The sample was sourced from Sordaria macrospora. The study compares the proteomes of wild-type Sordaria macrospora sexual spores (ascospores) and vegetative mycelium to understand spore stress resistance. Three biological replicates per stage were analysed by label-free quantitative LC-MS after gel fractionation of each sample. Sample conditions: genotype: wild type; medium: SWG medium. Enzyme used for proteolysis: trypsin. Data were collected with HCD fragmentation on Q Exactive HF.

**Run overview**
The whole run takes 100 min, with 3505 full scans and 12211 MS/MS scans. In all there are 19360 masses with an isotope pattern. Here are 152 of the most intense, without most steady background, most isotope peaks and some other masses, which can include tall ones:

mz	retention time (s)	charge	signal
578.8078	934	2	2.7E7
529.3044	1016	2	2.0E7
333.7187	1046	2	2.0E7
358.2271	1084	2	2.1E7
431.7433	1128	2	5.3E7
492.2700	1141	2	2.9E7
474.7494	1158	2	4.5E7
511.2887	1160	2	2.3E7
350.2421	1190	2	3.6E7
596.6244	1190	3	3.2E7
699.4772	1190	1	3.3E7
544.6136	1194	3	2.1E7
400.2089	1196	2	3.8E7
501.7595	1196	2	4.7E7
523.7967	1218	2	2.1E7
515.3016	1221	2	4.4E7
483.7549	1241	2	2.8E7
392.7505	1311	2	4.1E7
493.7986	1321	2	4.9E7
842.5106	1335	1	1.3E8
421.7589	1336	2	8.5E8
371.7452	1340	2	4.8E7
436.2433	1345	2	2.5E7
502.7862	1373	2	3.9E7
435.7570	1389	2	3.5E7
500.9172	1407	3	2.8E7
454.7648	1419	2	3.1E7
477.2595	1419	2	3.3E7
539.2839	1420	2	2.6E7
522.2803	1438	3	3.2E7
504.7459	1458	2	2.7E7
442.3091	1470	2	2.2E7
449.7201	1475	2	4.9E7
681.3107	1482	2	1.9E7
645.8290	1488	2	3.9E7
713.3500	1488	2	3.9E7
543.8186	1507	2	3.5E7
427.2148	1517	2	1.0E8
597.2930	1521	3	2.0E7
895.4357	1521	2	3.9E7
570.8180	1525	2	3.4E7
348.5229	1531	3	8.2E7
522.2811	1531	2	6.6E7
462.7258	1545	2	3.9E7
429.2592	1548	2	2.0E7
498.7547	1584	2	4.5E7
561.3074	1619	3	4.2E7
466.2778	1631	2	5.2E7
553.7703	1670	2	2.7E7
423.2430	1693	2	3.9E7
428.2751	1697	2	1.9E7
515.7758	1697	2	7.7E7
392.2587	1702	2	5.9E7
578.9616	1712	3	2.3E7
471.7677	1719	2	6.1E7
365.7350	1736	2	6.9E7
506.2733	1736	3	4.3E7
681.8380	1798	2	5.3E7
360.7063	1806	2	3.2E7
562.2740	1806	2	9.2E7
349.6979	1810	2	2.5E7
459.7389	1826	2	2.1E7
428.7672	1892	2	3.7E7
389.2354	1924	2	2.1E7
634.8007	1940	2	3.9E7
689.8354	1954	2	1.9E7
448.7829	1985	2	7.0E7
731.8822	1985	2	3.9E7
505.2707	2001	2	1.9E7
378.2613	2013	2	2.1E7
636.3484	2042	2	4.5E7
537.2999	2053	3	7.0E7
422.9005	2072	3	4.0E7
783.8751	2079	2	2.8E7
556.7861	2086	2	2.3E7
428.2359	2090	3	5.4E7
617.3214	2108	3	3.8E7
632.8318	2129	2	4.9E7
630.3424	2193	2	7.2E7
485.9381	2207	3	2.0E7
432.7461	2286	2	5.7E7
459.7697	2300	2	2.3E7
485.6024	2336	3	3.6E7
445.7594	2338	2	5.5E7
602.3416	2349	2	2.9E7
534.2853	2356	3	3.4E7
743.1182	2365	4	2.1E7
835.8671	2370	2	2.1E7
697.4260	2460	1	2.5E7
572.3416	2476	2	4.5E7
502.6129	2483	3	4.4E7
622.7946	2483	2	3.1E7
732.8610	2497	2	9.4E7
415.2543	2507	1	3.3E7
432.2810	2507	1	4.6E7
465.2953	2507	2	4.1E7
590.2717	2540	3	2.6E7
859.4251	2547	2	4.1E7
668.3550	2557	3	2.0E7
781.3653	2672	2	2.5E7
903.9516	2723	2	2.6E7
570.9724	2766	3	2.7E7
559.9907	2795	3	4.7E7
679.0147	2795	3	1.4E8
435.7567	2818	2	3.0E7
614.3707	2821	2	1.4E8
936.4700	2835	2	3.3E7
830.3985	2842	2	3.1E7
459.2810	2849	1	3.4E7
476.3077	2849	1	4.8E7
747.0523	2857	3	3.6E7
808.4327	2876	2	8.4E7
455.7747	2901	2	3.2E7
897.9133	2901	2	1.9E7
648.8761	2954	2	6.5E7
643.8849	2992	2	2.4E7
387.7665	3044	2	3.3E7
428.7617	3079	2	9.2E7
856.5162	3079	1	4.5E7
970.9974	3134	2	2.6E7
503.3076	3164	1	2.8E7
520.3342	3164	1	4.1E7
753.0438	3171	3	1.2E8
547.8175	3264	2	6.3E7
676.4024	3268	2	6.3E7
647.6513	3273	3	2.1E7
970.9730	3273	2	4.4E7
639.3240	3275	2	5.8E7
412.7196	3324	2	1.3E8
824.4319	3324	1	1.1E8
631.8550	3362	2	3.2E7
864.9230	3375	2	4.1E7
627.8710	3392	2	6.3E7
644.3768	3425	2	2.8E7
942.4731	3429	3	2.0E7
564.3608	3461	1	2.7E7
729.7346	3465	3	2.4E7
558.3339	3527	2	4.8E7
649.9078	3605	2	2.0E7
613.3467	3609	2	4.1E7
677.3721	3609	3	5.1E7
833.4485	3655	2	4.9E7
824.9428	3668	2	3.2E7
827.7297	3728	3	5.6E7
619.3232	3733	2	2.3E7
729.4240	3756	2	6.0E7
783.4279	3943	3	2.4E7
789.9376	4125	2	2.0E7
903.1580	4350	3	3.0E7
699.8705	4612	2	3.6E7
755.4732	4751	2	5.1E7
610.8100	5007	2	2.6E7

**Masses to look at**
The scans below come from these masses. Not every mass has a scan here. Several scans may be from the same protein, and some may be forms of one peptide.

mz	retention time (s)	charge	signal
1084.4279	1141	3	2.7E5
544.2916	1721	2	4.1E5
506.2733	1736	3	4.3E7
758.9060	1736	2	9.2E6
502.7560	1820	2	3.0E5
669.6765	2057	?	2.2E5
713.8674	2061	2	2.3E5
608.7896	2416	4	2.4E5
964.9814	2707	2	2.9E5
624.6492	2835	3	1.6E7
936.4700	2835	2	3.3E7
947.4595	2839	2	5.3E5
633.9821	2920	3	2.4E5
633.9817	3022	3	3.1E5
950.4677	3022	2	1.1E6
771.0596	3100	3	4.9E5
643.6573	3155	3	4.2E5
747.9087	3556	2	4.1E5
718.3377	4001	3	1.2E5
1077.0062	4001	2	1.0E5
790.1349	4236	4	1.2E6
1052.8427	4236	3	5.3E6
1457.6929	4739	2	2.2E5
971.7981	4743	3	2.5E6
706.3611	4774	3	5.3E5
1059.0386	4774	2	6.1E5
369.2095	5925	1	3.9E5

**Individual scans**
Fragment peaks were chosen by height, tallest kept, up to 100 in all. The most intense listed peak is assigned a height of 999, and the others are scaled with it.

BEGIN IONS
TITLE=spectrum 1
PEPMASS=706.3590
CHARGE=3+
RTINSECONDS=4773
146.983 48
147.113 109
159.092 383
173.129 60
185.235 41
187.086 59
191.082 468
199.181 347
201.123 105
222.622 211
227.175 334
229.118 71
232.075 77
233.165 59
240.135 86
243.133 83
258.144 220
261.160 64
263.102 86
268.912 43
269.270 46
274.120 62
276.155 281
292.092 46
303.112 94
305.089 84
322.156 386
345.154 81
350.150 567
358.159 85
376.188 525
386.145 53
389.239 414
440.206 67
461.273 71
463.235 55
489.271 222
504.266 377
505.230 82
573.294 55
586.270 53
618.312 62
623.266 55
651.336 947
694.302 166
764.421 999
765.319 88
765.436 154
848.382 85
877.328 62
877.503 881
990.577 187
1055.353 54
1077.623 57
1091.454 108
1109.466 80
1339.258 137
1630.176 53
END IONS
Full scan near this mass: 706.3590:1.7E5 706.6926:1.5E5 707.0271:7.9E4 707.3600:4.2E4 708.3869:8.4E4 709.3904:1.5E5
Interpretation: YWLC(cam)AATSSSIIIFDLEK
Confidence: 0.99
Could also be: none close
Protein: Guanine nucleotide-binding protein subunit beta-like protein (SMACR_07639, A0A8S9A073)
Assignments: y1 at 147.113; immonium W at 159.092; internal SI-CO at 173.129; internal II-CO at 199.181; internal SI at 201.123; internal II at 227.175; internal DL at 229.118; internal C(cam)A at 232.075; internal IF-CO at 233.165; internal LE at 243.133; y2-H2O at 258.144; internal IF at 261.160; internal FD at 263.102; internal LC(cam) at 274.120; y2 at 276.155; internal C(cam)AA at 303.112; a2 at 322.156; b2 at 350.150; internal DLE at 358.159; internal IFD at 376.188; y3 at 389.239; b3 at 463.235; internal IIFD at 489.271; y4 at 504.266; internal FDLE at 505.230; b4 at 623.266; y5 at 651.336; b5 at 694.302; y6 at 764.421; b7-H2O at 848.382; y7 at 877.503; y8 at 990.577; y9 at 1077.623; b10-H2O at 1109.466

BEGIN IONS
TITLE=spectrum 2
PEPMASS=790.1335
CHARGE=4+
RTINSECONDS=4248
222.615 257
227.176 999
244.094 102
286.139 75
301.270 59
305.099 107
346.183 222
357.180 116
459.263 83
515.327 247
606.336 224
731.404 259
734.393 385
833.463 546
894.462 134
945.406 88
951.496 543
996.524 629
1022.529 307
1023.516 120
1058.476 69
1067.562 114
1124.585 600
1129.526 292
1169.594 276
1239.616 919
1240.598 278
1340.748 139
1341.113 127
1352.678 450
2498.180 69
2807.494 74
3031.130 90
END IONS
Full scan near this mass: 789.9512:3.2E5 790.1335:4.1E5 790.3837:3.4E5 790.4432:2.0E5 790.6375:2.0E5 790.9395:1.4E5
Interpretation: SREPEC(cam)VSLAWSADGQTLFAGYTDNIIR picked at isotope +1
Confidence: 0.85
Could also be: none of these, 0.15
Protein: Guanine nucleotide-binding protein subunit beta-like protein (SMACR_07639, A0A8S9A073)
Assignments: internal ADG at 244.094; y4 at 515.327; y6 at 731.404; y7 at 894.462; b8 at 945.406; y8 at 951.496; y9 at 1022.529; b9 at 1058.476; b10 at 1129.526; y10 at 1169.594

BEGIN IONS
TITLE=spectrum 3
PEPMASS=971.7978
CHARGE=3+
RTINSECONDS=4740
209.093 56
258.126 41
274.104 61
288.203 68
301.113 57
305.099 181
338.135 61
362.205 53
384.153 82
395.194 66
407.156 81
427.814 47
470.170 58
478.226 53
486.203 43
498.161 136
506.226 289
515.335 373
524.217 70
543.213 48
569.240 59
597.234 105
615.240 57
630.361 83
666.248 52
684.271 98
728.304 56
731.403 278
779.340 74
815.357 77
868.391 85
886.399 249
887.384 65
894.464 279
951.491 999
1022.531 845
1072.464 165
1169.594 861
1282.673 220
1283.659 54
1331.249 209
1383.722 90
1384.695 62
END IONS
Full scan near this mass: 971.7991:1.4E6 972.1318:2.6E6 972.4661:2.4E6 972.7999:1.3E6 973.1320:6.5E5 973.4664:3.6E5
Interpretation: EPEC(cam)VSLAWSADGQTLFAGYTDNIIR
Confidence: 0.99
Could also be: none close
Protein: Guanine nucleotide-binding protein subunit beta-like protein (SMACR_07639, A0A8S9A073)
Assignments: b2-H2O at 209.093; internal AW at 258.126; internal SAD at 274.104; y2 at 288.203; internal DGQ at 301.113; b3-H2O at 338.135; internal TLF at 362.205; internal PEC(cam)V at 486.203; b4-H2O at 498.161; y4 at 515.335; b5-H2O at 597.234; b5 at 615.240; y5 at 630.361; b6-H2O at 684.271; y6 at 731.403; b7 at 815.357; b8-H2O at 868.391; b8 at 886.399; y7 at 894.464; y8 at 951.491; y9 at 1022.531; b9 at 1072.464; y10 at 1169.594; y11 at 1282.673; y12 at 1383.722

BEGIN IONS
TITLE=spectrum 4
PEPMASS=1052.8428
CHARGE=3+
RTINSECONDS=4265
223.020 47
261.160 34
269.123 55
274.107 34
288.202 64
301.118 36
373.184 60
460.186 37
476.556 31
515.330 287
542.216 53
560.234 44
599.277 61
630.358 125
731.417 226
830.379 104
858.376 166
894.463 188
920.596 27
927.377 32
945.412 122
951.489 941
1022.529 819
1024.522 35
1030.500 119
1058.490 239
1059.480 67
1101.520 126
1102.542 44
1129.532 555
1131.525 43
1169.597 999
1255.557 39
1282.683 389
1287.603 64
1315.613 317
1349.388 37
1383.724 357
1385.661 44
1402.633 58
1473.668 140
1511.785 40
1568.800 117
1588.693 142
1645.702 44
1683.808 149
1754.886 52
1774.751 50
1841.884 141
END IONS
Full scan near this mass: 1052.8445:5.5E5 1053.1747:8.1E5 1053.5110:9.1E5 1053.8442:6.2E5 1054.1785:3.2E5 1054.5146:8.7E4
Relative to scan 3, the neutral mass is about 243.13 Da heavier. The peaks in common include that scan's y5, y6, y7, y8, y9, y10, y11 and y12. Moved by the same mass: scan 3's b5 to 858.376 (b7 here), b7 to 1058.490 (b9 here), b8 to 1129.532 (b10 here), b9 to 1315.613 (b11 here).
Interpretation: SREPEC(cam)VSLAWSADGQTLFAGYTDNIIR
Confidence: 0.99
Could also be: none close
Protein: Guanine nucleotide-binding protein subunit beta-like protein (SMACR_07639, A0A8S9A073)
Assignments: internal LF at 261.160; y2 at 288.202; b3 at 373.184; internal WSAD at 460.186; y4 at 515.330; b5 at 599.277; y5 at 630.358; y6 at 731.417; a7 at 830.379; b7 at 858.376; y7 at 894.463; b8 at 945.412; y8 at 951.489; y9 at 1022.529; a9 at 1030.500; b9 at 1058.490; b19-NH3^2 at 1059.480; b10 at 1129.532; y10 at 1169.597; b23-NH3^2 at 1255.557; y11 at 1282.683; b11 at 1315.613; y12 at 1383.724; b12 at 1402.633; b13 at 1473.668; y13 at 1511.785; y14 at 1568.800; b14 at 1588.693; b15 at 1645.702; y15 at 1683.808; y16 at 1754.886; y17 at 1841.884

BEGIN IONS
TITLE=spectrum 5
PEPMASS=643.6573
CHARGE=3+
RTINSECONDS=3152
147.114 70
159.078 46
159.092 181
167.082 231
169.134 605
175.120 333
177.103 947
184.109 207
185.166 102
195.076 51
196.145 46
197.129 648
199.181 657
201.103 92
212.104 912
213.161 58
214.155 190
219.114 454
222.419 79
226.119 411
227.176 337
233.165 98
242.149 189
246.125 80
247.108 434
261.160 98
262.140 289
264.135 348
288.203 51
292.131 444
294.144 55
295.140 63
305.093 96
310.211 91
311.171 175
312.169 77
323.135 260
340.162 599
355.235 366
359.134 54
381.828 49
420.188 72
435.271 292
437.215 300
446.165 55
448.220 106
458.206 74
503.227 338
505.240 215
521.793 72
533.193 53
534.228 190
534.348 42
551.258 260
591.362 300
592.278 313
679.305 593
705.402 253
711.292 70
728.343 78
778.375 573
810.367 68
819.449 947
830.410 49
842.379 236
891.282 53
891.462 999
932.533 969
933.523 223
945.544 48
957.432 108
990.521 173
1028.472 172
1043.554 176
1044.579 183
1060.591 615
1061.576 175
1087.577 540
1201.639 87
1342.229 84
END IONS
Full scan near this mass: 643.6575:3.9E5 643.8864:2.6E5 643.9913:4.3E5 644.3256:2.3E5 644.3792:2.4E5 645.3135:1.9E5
Interpretation: (cam)-FSPNPQNPVIVSSGWDK
Confidence: 0.65
Could also be: none of these, 0.35
Protein: Guanine nucleotide-binding protein subunit beta-like protein (SMACR_07639, A0A8S9A073), if the peptide is right
Assignments: y1 at 147.114; immonium W at 159.092; a1 at 177.103; y2 at 262.140; a2 at 264.135; b2 at 292.131; internal NPV at 311.171; y6^2 at 340.162; internal GWD at 359.134; internal PNPQ at 437.215; internal SGWD at 446.165; y3 at 448.220; b4 at 503.227; y4 at 505.240; internal PNPQN at 551.258; y5 at 592.278; y6 at 679.305; b6 at 728.343; y7 at 778.375; b7 at 842.379; y8 at 891.462; y9 at 990.521; y10 at 1087.577; y11 at 1201.639

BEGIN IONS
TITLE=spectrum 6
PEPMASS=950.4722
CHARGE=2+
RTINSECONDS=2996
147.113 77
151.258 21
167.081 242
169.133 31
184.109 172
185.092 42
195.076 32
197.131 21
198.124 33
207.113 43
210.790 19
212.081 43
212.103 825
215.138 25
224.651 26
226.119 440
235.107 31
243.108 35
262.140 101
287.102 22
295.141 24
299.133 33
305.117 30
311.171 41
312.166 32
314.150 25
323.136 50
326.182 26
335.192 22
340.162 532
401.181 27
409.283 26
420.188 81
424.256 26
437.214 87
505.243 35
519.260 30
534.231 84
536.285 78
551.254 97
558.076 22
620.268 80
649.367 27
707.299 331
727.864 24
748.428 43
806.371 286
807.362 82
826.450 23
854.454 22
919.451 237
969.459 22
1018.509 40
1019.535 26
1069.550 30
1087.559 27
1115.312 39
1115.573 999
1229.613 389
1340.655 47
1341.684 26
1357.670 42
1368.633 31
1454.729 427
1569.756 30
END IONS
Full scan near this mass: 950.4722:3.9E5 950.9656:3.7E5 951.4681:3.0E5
Interpretation: FSPNPQNPVIVSS(fo)GWDK
Confidence: 0.85
Could also be: none of these, 0.15
Protein: Guanine nucleotide-binding protein subunit beta-like protein (SMACR_07639, A0A8S9A073)
Assignments: y1 at 147.113; internal SP-H2O at 167.081; internal PN-CO at 184.109; internal SP at 185.092; internal PQ-CO at 198.124; a2 at 207.113; internal PN at 212.103; internal PQ at 226.119; b2 at 235.107; internal QN at 243.108; y2 at 262.140; internal SPN at 299.133; internal NPV at 311.171; b3-H2O at 314.150; internal NPQ at 340.162; internal PVIV at 409.283; internal NPVI at 424.256; internal PNPQ at 437.214; y4 at 505.243; internal PQNPV at 536.285; internal PNPQN at 551.254; y5 at 620.268; internal PQNPVI at 649.367; y6 at 707.299; y13^2 at 727.864; y7 at 806.371; y8 at 919.451; y9 at 1018.509; y10 at 1115.573; y11 at 1229.613; y12-NH3 at 1340.655; y12 at 1357.670; y13 at 1454.729

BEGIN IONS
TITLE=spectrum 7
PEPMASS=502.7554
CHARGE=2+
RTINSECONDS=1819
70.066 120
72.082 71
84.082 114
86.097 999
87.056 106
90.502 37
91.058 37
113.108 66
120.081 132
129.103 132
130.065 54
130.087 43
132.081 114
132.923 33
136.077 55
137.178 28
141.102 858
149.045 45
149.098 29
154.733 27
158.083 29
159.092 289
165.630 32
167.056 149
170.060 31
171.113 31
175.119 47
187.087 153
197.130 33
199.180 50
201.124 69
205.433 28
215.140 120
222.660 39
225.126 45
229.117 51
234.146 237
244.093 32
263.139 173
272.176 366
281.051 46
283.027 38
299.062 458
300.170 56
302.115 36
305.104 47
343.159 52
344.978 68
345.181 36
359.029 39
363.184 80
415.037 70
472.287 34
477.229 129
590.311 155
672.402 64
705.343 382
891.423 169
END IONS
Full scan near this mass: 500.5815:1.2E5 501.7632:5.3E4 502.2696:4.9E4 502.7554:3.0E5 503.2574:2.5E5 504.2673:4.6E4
Interpretation: LWDLNESK
Confidence: 0.99
Could also be: none close
Protein: Guanine nucleotide-binding protein subunit beta-like protein (SMACR_07639, A0A8S9A073)
Assignments: immonium K-NH3 at 84.082; immonium L/I at 86.097; immonium N at 87.056; y1-H2O at 129.103; y1-NH3 at 130.087; immonium W at 159.092; internal DL-CO at 201.124; internal DL at 229.117; y2 at 234.146; internal NE at 244.093; a2 at 272.176; b2 at 300.170; internal WD at 302.115; internal DLN at 343.159; y3-H2O at 345.181; y3 at 363.184; y4 at 477.229; y5 at 590.311; y6 at 705.343; y7 at 891.423

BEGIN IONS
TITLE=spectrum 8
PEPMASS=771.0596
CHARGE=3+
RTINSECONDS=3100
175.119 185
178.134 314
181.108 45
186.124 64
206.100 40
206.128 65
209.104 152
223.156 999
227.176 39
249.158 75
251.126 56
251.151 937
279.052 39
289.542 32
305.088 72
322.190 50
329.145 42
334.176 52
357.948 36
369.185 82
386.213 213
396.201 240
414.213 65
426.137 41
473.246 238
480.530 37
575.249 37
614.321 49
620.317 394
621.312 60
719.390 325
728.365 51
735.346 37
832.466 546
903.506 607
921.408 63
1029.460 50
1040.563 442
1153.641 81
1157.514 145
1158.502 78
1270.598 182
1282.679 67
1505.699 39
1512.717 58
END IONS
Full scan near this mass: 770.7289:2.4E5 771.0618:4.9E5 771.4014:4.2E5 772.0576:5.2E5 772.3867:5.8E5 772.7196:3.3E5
Interpretation: HLYSLNANDEIHALVFSPNR picked at isotope +1
Confidence: 0.55
Could also be: HLYSLNAN(deam)DEIHALVFSPNR, 0.30; none of these, 0.15
A deamidated peptide is hard to tell from a heavier isotope of the unmodified one.
Protein: Guanine nucleotide-binding protein subunit beta-like protein (SMACR_07639, A0A8S9A073)
Assignments (top candidate): y1 at 175.119; internal HA-CO at 181.108; internal HA at 209.104; a2 at 223.156; b4^2 at 251.126; b2 at 251.151; internal VFS at 334.176; y3-NH3 at 369.185; y3 at 386.213; b3-H2O at 396.201; b3 at 414.213; y4 at 473.246; b5 at 614.321; y5 at 620.317; y6 at 719.390; b6 at 728.365; y7 at 832.466; y8 at 903.506; y9 at 1040.563; y10 at 1153.641; b10 at 1157.514; b11 at 1270.598; y11 at 1282.679

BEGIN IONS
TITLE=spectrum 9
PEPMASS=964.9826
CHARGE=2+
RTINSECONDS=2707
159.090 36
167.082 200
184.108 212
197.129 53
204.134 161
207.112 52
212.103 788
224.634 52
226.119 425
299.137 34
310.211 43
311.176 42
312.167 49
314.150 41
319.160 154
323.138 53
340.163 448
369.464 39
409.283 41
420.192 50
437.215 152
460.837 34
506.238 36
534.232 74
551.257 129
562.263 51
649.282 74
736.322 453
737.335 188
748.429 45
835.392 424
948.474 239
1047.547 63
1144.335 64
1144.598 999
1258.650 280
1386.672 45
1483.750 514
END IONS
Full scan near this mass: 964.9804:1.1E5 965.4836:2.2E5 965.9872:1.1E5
Interpretation: FSPNPQNPVIVSSGWD(cam)K
Confidence: 0.50
Could also be: FSPNPQNPVIVSSGWDK(cam), 0.25; none of these, 0.25
Localization is not certain.
Protein: Guanine nucleotide-binding protein subunit beta-like protein (SMACR_07639, A0A8S9A073), if the peptide is right
Assignments (top candidate): immonium W at 159.090; internal PN-CO at 184.108; internal PV at 197.129; a2 at 207.112; internal PN at 212.103; internal PQ at 226.119; internal PVI at 310.211; b3-H2O at 314.150; y2 at 319.160; internal NPQ at 340.163; internal PNPQ at 437.215; internal PNPQN at 551.257; y4 at 562.263; y6 at 736.322; y7 at 835.392; y8 at 948.474; y9 at 1047.547; y10 at 1144.598; y11 at 1258.650; y13 at 1483.750

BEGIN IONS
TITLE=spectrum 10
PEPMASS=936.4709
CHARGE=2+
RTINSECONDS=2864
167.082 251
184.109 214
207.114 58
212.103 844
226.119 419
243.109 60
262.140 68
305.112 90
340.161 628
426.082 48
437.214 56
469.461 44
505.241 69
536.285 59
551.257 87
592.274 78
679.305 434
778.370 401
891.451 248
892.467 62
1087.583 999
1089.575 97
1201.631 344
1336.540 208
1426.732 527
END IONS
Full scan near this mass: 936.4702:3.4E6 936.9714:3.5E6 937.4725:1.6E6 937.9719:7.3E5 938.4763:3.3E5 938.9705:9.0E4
Relative to scan 6, the neutral mass is about 28.00 Da lighter. Shared peaks include scan 6's y2 and y4. Moved by the same mass: scan 6's y5 to 592.274, y6 to 679.305, y7 to 778.370, y8 to 891.451, y10 to 1087.583.
Interpretation: FSPNPQNPVIVSSGWDK
Confidence: 0.99
Could also be: none close
Protein: Guanine nucleotide-binding protein subunit beta-like protein (SMACR_07639, A0A8S9A073)
Assignments: internal PN-CO at 184.109; a2 at 207.114; internal PN at 212.103; internal PQ at 226.119; internal QN at 243.109; y2 at 262.140; internal NPQ at 340.161; internal PNPQ at 437.214; y4 at 505.241; internal PQNPV at 536.285; internal PNPQN at 551.257; y5 at 592.274; y6 at 679.305; y7 at 778.370; y8 at 891.451; y10 at 1087.583; y11 at 1201.631; y13 at 1426.732

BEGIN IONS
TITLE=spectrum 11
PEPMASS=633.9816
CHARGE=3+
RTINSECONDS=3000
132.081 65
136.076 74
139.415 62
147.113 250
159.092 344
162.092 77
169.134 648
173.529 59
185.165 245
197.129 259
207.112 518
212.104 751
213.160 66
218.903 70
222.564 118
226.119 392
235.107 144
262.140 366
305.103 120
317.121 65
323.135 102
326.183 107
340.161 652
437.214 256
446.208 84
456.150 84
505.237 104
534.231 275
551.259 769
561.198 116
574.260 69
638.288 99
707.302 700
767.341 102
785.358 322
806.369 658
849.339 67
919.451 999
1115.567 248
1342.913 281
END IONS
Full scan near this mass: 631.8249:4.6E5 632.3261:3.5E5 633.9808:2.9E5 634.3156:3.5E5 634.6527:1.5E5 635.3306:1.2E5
The same neutral mass as scan 6, in a different charge state and at about the same time. A modification may sit on another residue here, which would move the fragments between the two sites. The peaks in common include scan 6's b2, y1, y2, y4, y6, y7, y8 and y10.
Interpretation: FSPNPQNPVIVS(fo)SGWDK
Confidence: 0.65
Could also be: FSPNPQNPVIVSS(fo)GWDK, 0.25
Localization is not certain.
Protein: Guanine nucleotide-binding protein subunit beta-like protein (SMACR_07639, A0A8S9A073)
Assignments (top candidate): y1 at 147.113; immonium W at 159.092; internal PV-CO at 169.134; internal VI-CO at 185.165; internal PV at 197.129; a2 at 207.112; internal PN at 212.104; internal VI at 213.160; internal PQ at 226.119; b2 at 235.107; y2 at 262.140; internal NPQ at 340.161; internal PNPQ at 437.214; b4 at 446.208; y4 at 505.237; internal PNPQN at 551.259; y5-H2O at 574.260; y6 at 707.302; b7-H2O at 767.341; b7 at 785.358; y7 at 806.369; y8 at 919.451; y10 at 1115.567

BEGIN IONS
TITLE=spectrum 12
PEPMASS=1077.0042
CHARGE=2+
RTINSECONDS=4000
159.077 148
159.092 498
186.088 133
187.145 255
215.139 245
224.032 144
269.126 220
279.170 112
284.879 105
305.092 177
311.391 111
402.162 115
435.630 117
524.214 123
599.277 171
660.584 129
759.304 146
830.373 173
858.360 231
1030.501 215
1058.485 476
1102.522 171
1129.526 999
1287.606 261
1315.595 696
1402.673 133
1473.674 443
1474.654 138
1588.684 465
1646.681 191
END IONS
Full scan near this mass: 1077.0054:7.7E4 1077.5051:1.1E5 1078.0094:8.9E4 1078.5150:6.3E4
Compared with scan 4, the neutral mass is about 1003.51 Da lighter. The peaks in common include that scan's b5, b7, b9, b10, b11, b13 and b14. Shifted by that mass: that scan's y11 to 279.170 (y2 here).
Interpretation: SREPEC(cam)VSLAWSADGQTLF
Confidence: 0.99
Could also be: none close
Protein: Guanine nucleotide-binding protein subunit beta-like protein (SMACR_07639, A0A8S9A073)
Assignments: internal SA at 159.077; immonium W at 159.092; internal GQ at 186.088; internal TL-CO at 187.145; internal TL at 215.139; y2 at 279.170; internal DGQT at 402.162; b5 at 599.277; b6 at 759.304; a7 at 830.373; b7 at 858.360; b9 at 1058.485; b10 at 1129.526; a11 at 1287.606; b11 at 1315.595; b13 at 1473.674; b14 at 1588.684

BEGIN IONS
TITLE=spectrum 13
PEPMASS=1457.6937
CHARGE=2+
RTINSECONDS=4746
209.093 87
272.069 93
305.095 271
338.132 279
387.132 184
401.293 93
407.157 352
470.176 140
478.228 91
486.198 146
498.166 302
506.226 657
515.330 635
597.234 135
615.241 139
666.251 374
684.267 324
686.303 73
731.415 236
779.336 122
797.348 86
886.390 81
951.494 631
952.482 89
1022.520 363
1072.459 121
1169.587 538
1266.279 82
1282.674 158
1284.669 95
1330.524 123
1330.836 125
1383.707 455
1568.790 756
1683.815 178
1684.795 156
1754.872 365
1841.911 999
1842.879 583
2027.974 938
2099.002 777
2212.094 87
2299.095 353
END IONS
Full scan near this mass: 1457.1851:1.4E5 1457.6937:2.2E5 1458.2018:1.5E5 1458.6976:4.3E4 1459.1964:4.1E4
Interpretation: EPEC(cam)VSLAWSADGQTLFAGYTDNIIR picked at isotope +1
Confidence: 0.99
Could also be: none close
Protein: Guanine nucleotide-binding protein subunit beta-like protein (SMACR_07639, A0A8S9A073)
Assignments: b2-H2O at 209.093; b3-H2O at 338.132; internal PEC(cam) at 387.132; y3 at 401.293; internal PEC(cam)V at 486.198; b4-H2O at 498.166; y4 at 515.330; b5-H2O at 597.234; b5 at 615.241; b6-H2O at 684.267; y6 at 731.415; b7-H2O at 797.348; b8 at 886.390; y8 at 951.494; y9 at 1022.520; b9 at 1072.459; y10 at 1169.587; y11 at 1282.674; y12 at 1383.707; y14 at 1568.790; y15 at 1683.815; y16 at 1754.872; y17 at 1841.911; y18 at 2027.974; y19 at 2099.002; y20 at 2212.094; y21 at 2299.095

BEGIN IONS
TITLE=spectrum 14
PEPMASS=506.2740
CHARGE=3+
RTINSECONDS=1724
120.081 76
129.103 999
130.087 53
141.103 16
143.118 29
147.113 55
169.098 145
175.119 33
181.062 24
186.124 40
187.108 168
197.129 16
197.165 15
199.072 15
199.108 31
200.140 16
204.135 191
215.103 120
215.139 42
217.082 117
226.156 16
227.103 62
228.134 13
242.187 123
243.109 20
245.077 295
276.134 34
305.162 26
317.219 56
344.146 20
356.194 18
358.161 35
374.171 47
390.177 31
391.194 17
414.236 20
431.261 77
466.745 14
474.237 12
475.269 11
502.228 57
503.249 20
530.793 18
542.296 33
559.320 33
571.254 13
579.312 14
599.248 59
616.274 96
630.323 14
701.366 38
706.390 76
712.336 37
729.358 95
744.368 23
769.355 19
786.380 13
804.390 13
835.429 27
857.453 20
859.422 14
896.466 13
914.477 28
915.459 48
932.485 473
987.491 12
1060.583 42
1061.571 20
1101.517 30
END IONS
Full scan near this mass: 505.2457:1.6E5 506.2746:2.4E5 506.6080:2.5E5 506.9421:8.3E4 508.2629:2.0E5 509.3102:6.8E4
Interpretation: VDELKPEFQNIGK
Confidence: 0.99
Could also be: none close
Protein: Guanine nucleotide-binding protein subunit beta-like protein (SMACR_07639, A0A8S9A073)
Assignments: immonium F at 120.081; y1-H2O at 129.103; y1-NH3 at 130.087; y1 at 147.113; y2-H2O at 186.124; a2 at 187.108; y2 at 204.135; b2 at 215.103; y3 at 317.219; b3 at 344.146; internal QNI at 356.194; internal DEL at 358.161; internal PEF at 374.171; internal FQN at 390.177; y4-NH3 at 414.236; y4 at 431.261; y8^2 at 466.745; internal PEFQ at 502.228; y9^2 at 530.793; y5-NH3 at 542.296; y5 at 559.320; internal PEFQN at 616.274; y6 at 706.390; internal PEFQNI at 729.358; y7 at 835.429; y8-H2O at 914.477; y8-NH3 at 915.459; y8 at 932.485; y9 at 1060.583

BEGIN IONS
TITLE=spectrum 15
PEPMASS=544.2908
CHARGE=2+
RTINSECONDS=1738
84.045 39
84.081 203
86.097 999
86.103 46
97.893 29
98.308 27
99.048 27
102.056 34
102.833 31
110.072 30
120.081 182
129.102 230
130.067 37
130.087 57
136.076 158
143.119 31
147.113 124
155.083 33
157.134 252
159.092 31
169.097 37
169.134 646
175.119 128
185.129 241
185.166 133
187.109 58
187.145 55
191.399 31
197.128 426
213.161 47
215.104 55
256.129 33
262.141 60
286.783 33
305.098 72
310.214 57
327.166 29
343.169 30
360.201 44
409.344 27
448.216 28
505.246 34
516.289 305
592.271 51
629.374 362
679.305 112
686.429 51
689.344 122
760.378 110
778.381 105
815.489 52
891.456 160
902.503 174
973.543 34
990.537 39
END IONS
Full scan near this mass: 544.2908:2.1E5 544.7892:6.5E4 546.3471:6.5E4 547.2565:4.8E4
Relative to scan 10, this peptide measures about 784.36 Da lighter. Recurring here: that scan's y2, y4, y5, y6, y7 and y8.
Interpretation: PVIVSSGWDK
Confidence: 0.99
Could also be: none close
Protein: Guanine nucleotide-binding protein subunit beta-like protein (SMACR_07639, A0A8S9A073)
Assignments: immonium K-NH3 at 84.081; immonium L/I at 86.097; y1-H2O at 129.102; y1-NH3 at 130.087; y1 at 147.113; immonium W at 159.092; internal VS-H2O at 169.097; a2 at 169.134; internal VI-CO at 185.166; internal VS at 187.109; b2 at 197.128; internal VI at 213.161; y2 at 262.141; b3 at 310.214; y3 at 448.216; y4 at 505.246; y5 at 592.271; y6 at 679.305; y7 at 778.381; y8 at 891.456; y9 at 990.537

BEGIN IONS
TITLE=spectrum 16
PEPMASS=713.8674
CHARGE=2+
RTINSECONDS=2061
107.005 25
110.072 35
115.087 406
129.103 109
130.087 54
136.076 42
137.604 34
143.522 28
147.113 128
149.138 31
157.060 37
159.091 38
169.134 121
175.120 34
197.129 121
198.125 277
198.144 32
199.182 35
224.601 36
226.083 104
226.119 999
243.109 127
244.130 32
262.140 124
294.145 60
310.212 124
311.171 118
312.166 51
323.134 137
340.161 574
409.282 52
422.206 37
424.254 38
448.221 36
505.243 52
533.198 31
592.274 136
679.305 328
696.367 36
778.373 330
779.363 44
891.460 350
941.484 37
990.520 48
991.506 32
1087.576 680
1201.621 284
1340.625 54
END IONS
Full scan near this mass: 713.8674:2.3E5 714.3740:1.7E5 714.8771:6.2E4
Against scan 15, the neutral mass is about 339.15 Da heavier. Shared peaks include that scan's y2, y3, y4, y5, y6, y7, y8 and y9.
Interpretation: PQNPVIVSSGWDK
Confidence: 0.99
Could also be: none close
Protein: Guanine nucleotide-binding protein subunit beta-like protein (SMACR_07639, A0A8S9A073)
Assignments: y1-H2O at 129.103; y1-NH3 at 130.087; y1 at 147.113; immonium W at 159.091; internal PV-CO at 169.134; internal PV at 197.129; a2 at 198.125; b2 at 226.119; internal QN at 243.109; y2-H2O at 244.130; y2 at 262.140; internal PVI at 310.212; internal NPV at 311.171; a3 at 312.166; b3-NH3 at 323.134; b3 at 340.161; internal PVIV at 409.282; internal NPVI at 424.254; y3 at 448.221; y4 at 505.243; y5 at 592.274; y6 at 679.305; y7 at 778.373; y8 at 891.460; y9 at 990.520; y10 at 1087.576; y11 at 1201.621

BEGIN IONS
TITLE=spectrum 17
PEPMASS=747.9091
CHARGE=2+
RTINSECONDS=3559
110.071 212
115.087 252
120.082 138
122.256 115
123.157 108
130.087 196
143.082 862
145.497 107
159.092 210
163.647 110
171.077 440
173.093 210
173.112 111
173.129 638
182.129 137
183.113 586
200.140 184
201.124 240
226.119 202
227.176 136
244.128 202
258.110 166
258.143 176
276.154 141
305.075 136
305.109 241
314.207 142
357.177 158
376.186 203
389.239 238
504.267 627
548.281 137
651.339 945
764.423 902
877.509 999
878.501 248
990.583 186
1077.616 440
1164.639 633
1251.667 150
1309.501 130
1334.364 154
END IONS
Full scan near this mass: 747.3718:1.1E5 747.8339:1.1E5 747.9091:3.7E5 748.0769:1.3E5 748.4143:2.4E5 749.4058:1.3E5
Against scan 1, the neutral mass is about 622.25 Da lighter. The peaks in common include that scan's y2, y3, y4, y5, y6, y7, y8 and y9.
Interpretation: AATSSSIIIFDLEK
Confidence: 0.99
Could also be: none close
Protein: Guanine nucleotide-binding protein subunit beta-like protein (SMACR_07639, A0A8S9A073)
Assignments: a2 at 115.087; immonium F at 120.082; y1-NH3 at 130.087; b2 at 143.082; internal AT at 173.093; internal SI-CO at 173.129; internal SI-H2O at 183.113; internal SI at 201.124; b3-H2O at 226.119; internal II at 227.176; b3 at 244.128; y2-H2O at 258.143; y2 at 276.154; internal SII at 314.207; internal IFD at 376.186; y3 at 389.239; y4 at 504.267; y5 at 651.339; y6 at 764.423; y7 at 877.509; y8 at 990.583; y9 at 1077.616; y10 at 1164.639; y11 at 1251.667

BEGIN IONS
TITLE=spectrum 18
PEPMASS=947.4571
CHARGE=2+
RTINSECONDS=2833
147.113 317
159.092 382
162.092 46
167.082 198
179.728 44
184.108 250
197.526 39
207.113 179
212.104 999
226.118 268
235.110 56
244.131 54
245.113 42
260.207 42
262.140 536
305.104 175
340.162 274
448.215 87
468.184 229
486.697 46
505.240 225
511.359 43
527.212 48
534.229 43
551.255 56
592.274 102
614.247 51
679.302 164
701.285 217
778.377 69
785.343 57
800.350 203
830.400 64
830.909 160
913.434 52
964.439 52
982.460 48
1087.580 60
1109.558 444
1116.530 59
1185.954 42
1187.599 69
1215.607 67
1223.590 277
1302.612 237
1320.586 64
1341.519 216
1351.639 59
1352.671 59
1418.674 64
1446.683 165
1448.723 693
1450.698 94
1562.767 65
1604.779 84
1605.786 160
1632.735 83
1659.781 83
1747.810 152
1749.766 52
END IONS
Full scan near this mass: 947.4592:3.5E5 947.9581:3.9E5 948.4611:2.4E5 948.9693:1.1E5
Interpretation: no reliable match

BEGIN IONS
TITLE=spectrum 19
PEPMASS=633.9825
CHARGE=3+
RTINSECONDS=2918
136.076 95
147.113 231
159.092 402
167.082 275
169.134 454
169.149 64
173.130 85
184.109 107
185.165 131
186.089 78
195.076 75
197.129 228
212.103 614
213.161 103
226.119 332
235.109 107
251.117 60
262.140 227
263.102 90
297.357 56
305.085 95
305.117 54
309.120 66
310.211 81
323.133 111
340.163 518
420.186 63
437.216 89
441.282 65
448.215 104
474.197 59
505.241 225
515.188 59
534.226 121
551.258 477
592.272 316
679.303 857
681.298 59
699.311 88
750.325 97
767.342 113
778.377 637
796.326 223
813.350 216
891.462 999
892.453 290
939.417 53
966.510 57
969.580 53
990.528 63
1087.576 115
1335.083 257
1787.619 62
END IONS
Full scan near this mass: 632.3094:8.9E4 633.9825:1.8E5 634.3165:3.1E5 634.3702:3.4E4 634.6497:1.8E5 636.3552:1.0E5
Same neutral mass as scan 6, at another charge. A modification may sit on another residue here, which would move the fragments between the two sites. Recurring here: that scan's y1, y2 and y4.
Interpretation: (fo)-FSPNPQNPVIVSSGWDK
Confidence: 0.55
Could also be: FS(fo)PNPQNPVIVSSGWDK, 0.25; none of these, 0.20
Localization is not certain.
Protein: Guanine nucleotide-binding protein subunit beta-like protein (SMACR_07639, A0A8S9A073), if the peptide is right
Assignments (top candidate): y1 at 147.113; immonium W at 159.092; internal PV-CO at 169.134; internal PN-CO at 184.109; internal VI-CO at 185.165; internal PV at 197.129; internal PN at 212.103; internal VI at 213.161; internal PQ at 226.119; a2 at 235.109; y2 at 262.140; b2 at 263.102; internal PVI at 310.211; y6^2 at 340.163; internal PNPQ at 437.216; y3 at 448.215; b4 at 474.197; y4 at 505.241; internal PNPQN at 551.258; y5 at 592.272; y6 at 679.303; b6-H2O at 681.298; b6 at 699.311; y7 at 778.377; b7-NH3 at 796.326; b7 at 813.350; y8 at 891.462; y9 at 990.528; y10 at 1087.576

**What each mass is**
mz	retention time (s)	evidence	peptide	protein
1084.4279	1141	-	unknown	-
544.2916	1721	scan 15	PVIVSSGWDK	Guanine nucleotide-binding protein subunit beta-like protein (A0A8S9A073)
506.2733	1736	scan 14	VDELKPEFQNIGK	Guanine nucleotide-binding protein subunit beta-like protein (A0A8S9A073)
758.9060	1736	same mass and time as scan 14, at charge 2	VDELKPEFQNIGK	Guanine nucleotide-binding protein subunit beta-like protein (A0A8S9A073)
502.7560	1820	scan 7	LWDLNESK	Guanine nucleotide-binding protein subunit beta-like protein (A0A8S9A073)
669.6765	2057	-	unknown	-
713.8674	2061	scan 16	PQNPVIVSSGWDK	Guanine nucleotide-binding protein subunit beta-like protein (A0A8S9A073)
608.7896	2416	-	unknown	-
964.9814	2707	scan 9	FSPNPQNPVIVSSGWD(cam)K (only a guess)	Guanine nucleotide-binding protein subunit beta-like protein (A0A8S9A073), if the peptide is right
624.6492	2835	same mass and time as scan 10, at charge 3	FSPNPQNPVIVSSGWDK	Guanine nucleotide-binding protein subunit beta-like protein (A0A8S9A073)
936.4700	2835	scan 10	FSPNPQNPVIVSSGWDK	Guanine nucleotide-binding protein subunit beta-like protein (A0A8S9A073)
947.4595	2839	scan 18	unknown	-
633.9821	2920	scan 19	(fo)-FSPNPQNPVIVSSGWDK (uncertain)	Guanine nucleotide-binding protein subunit beta-like protein (A0A8S9A073), if the peptide is right
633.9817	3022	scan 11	FSPNPQNPVIVS(fo)SGWDK (site uncertain)	Guanine nucleotide-binding protein subunit beta-like protein (A0A8S9A073)
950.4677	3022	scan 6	FSPNPQNPVIVSS(fo)GWDK	Guanine nucleotide-binding protein subunit beta-like protein (A0A8S9A073)
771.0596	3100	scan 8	HLYSLNANDEIHALVFSPNR picked at isotope +1 (uncertain)	Guanine nucleotide-binding protein subunit beta-like protein (A0A8S9A073)
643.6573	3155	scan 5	(cam)-FSPNPQNPVIVSSGWDK (uncertain)	Guanine nucleotide-binding protein subunit beta-like protein (A0A8S9A073), if the peptide is right
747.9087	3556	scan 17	AATSSSIIIFDLEK	Guanine nucleotide-binding protein subunit beta-like protein (A0A8S9A073)
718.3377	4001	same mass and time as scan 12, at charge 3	SREPEC(cam)VSLAWSADGQTLF	Guanine nucleotide-binding protein subunit beta-like protein (A0A8S9A073)
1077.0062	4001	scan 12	SREPEC(cam)VSLAWSADGQTLF	Guanine nucleotide-binding protein subunit beta-like protein (A0A8S9A073)
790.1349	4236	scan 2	SREPEC(cam)VSLAWSADGQTLFAGYTDNIIR picked at isotope +1	Guanine nucleotide-binding protein subunit beta-like protein (A0A8S9A073)
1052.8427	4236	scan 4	SREPEC(cam)VSLAWSADGQTLFAGYTDNIIR	Guanine nucleotide-binding protein subunit beta-like protein (A0A8S9A073)
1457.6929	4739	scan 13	EPEC(cam)VSLAWSADGQTLFAGYTDNIIR picked at isotope +1	Guanine nucleotide-binding protein subunit beta-like protein (A0A8S9A073)
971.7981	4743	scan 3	EPEC(cam)VSLAWSADGQTLFAGYTDNIIR	Guanine nucleotide-binding protein subunit beta-like protein (A0A8S9A073)
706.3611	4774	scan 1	YWLC(cam)AATSSSIIIFDLEK	Guanine nucleotide-binding protein subunit beta-like protein (A0A8S9A073)
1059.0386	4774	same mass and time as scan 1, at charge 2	YWLC(cam)AATSSSIIIFDLEK	Guanine nucleotide-binding protein subunit beta-like protein (A0A8S9A073)
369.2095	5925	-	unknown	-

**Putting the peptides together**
- Scans 1, 2, 3, 4, 6, 7, 8, 10, 11, 12, 13, 14, 15, 16 and 17: 11 peptides of Guanine nucleotide-binding protein subunit beta-like protein (SMACR_07639, A0A8S9A073). These scans cover residues 156-172, 218-263, 267-279 and 281-308 of its 316 residues. Scans 5, 9 and 19 may belong here too.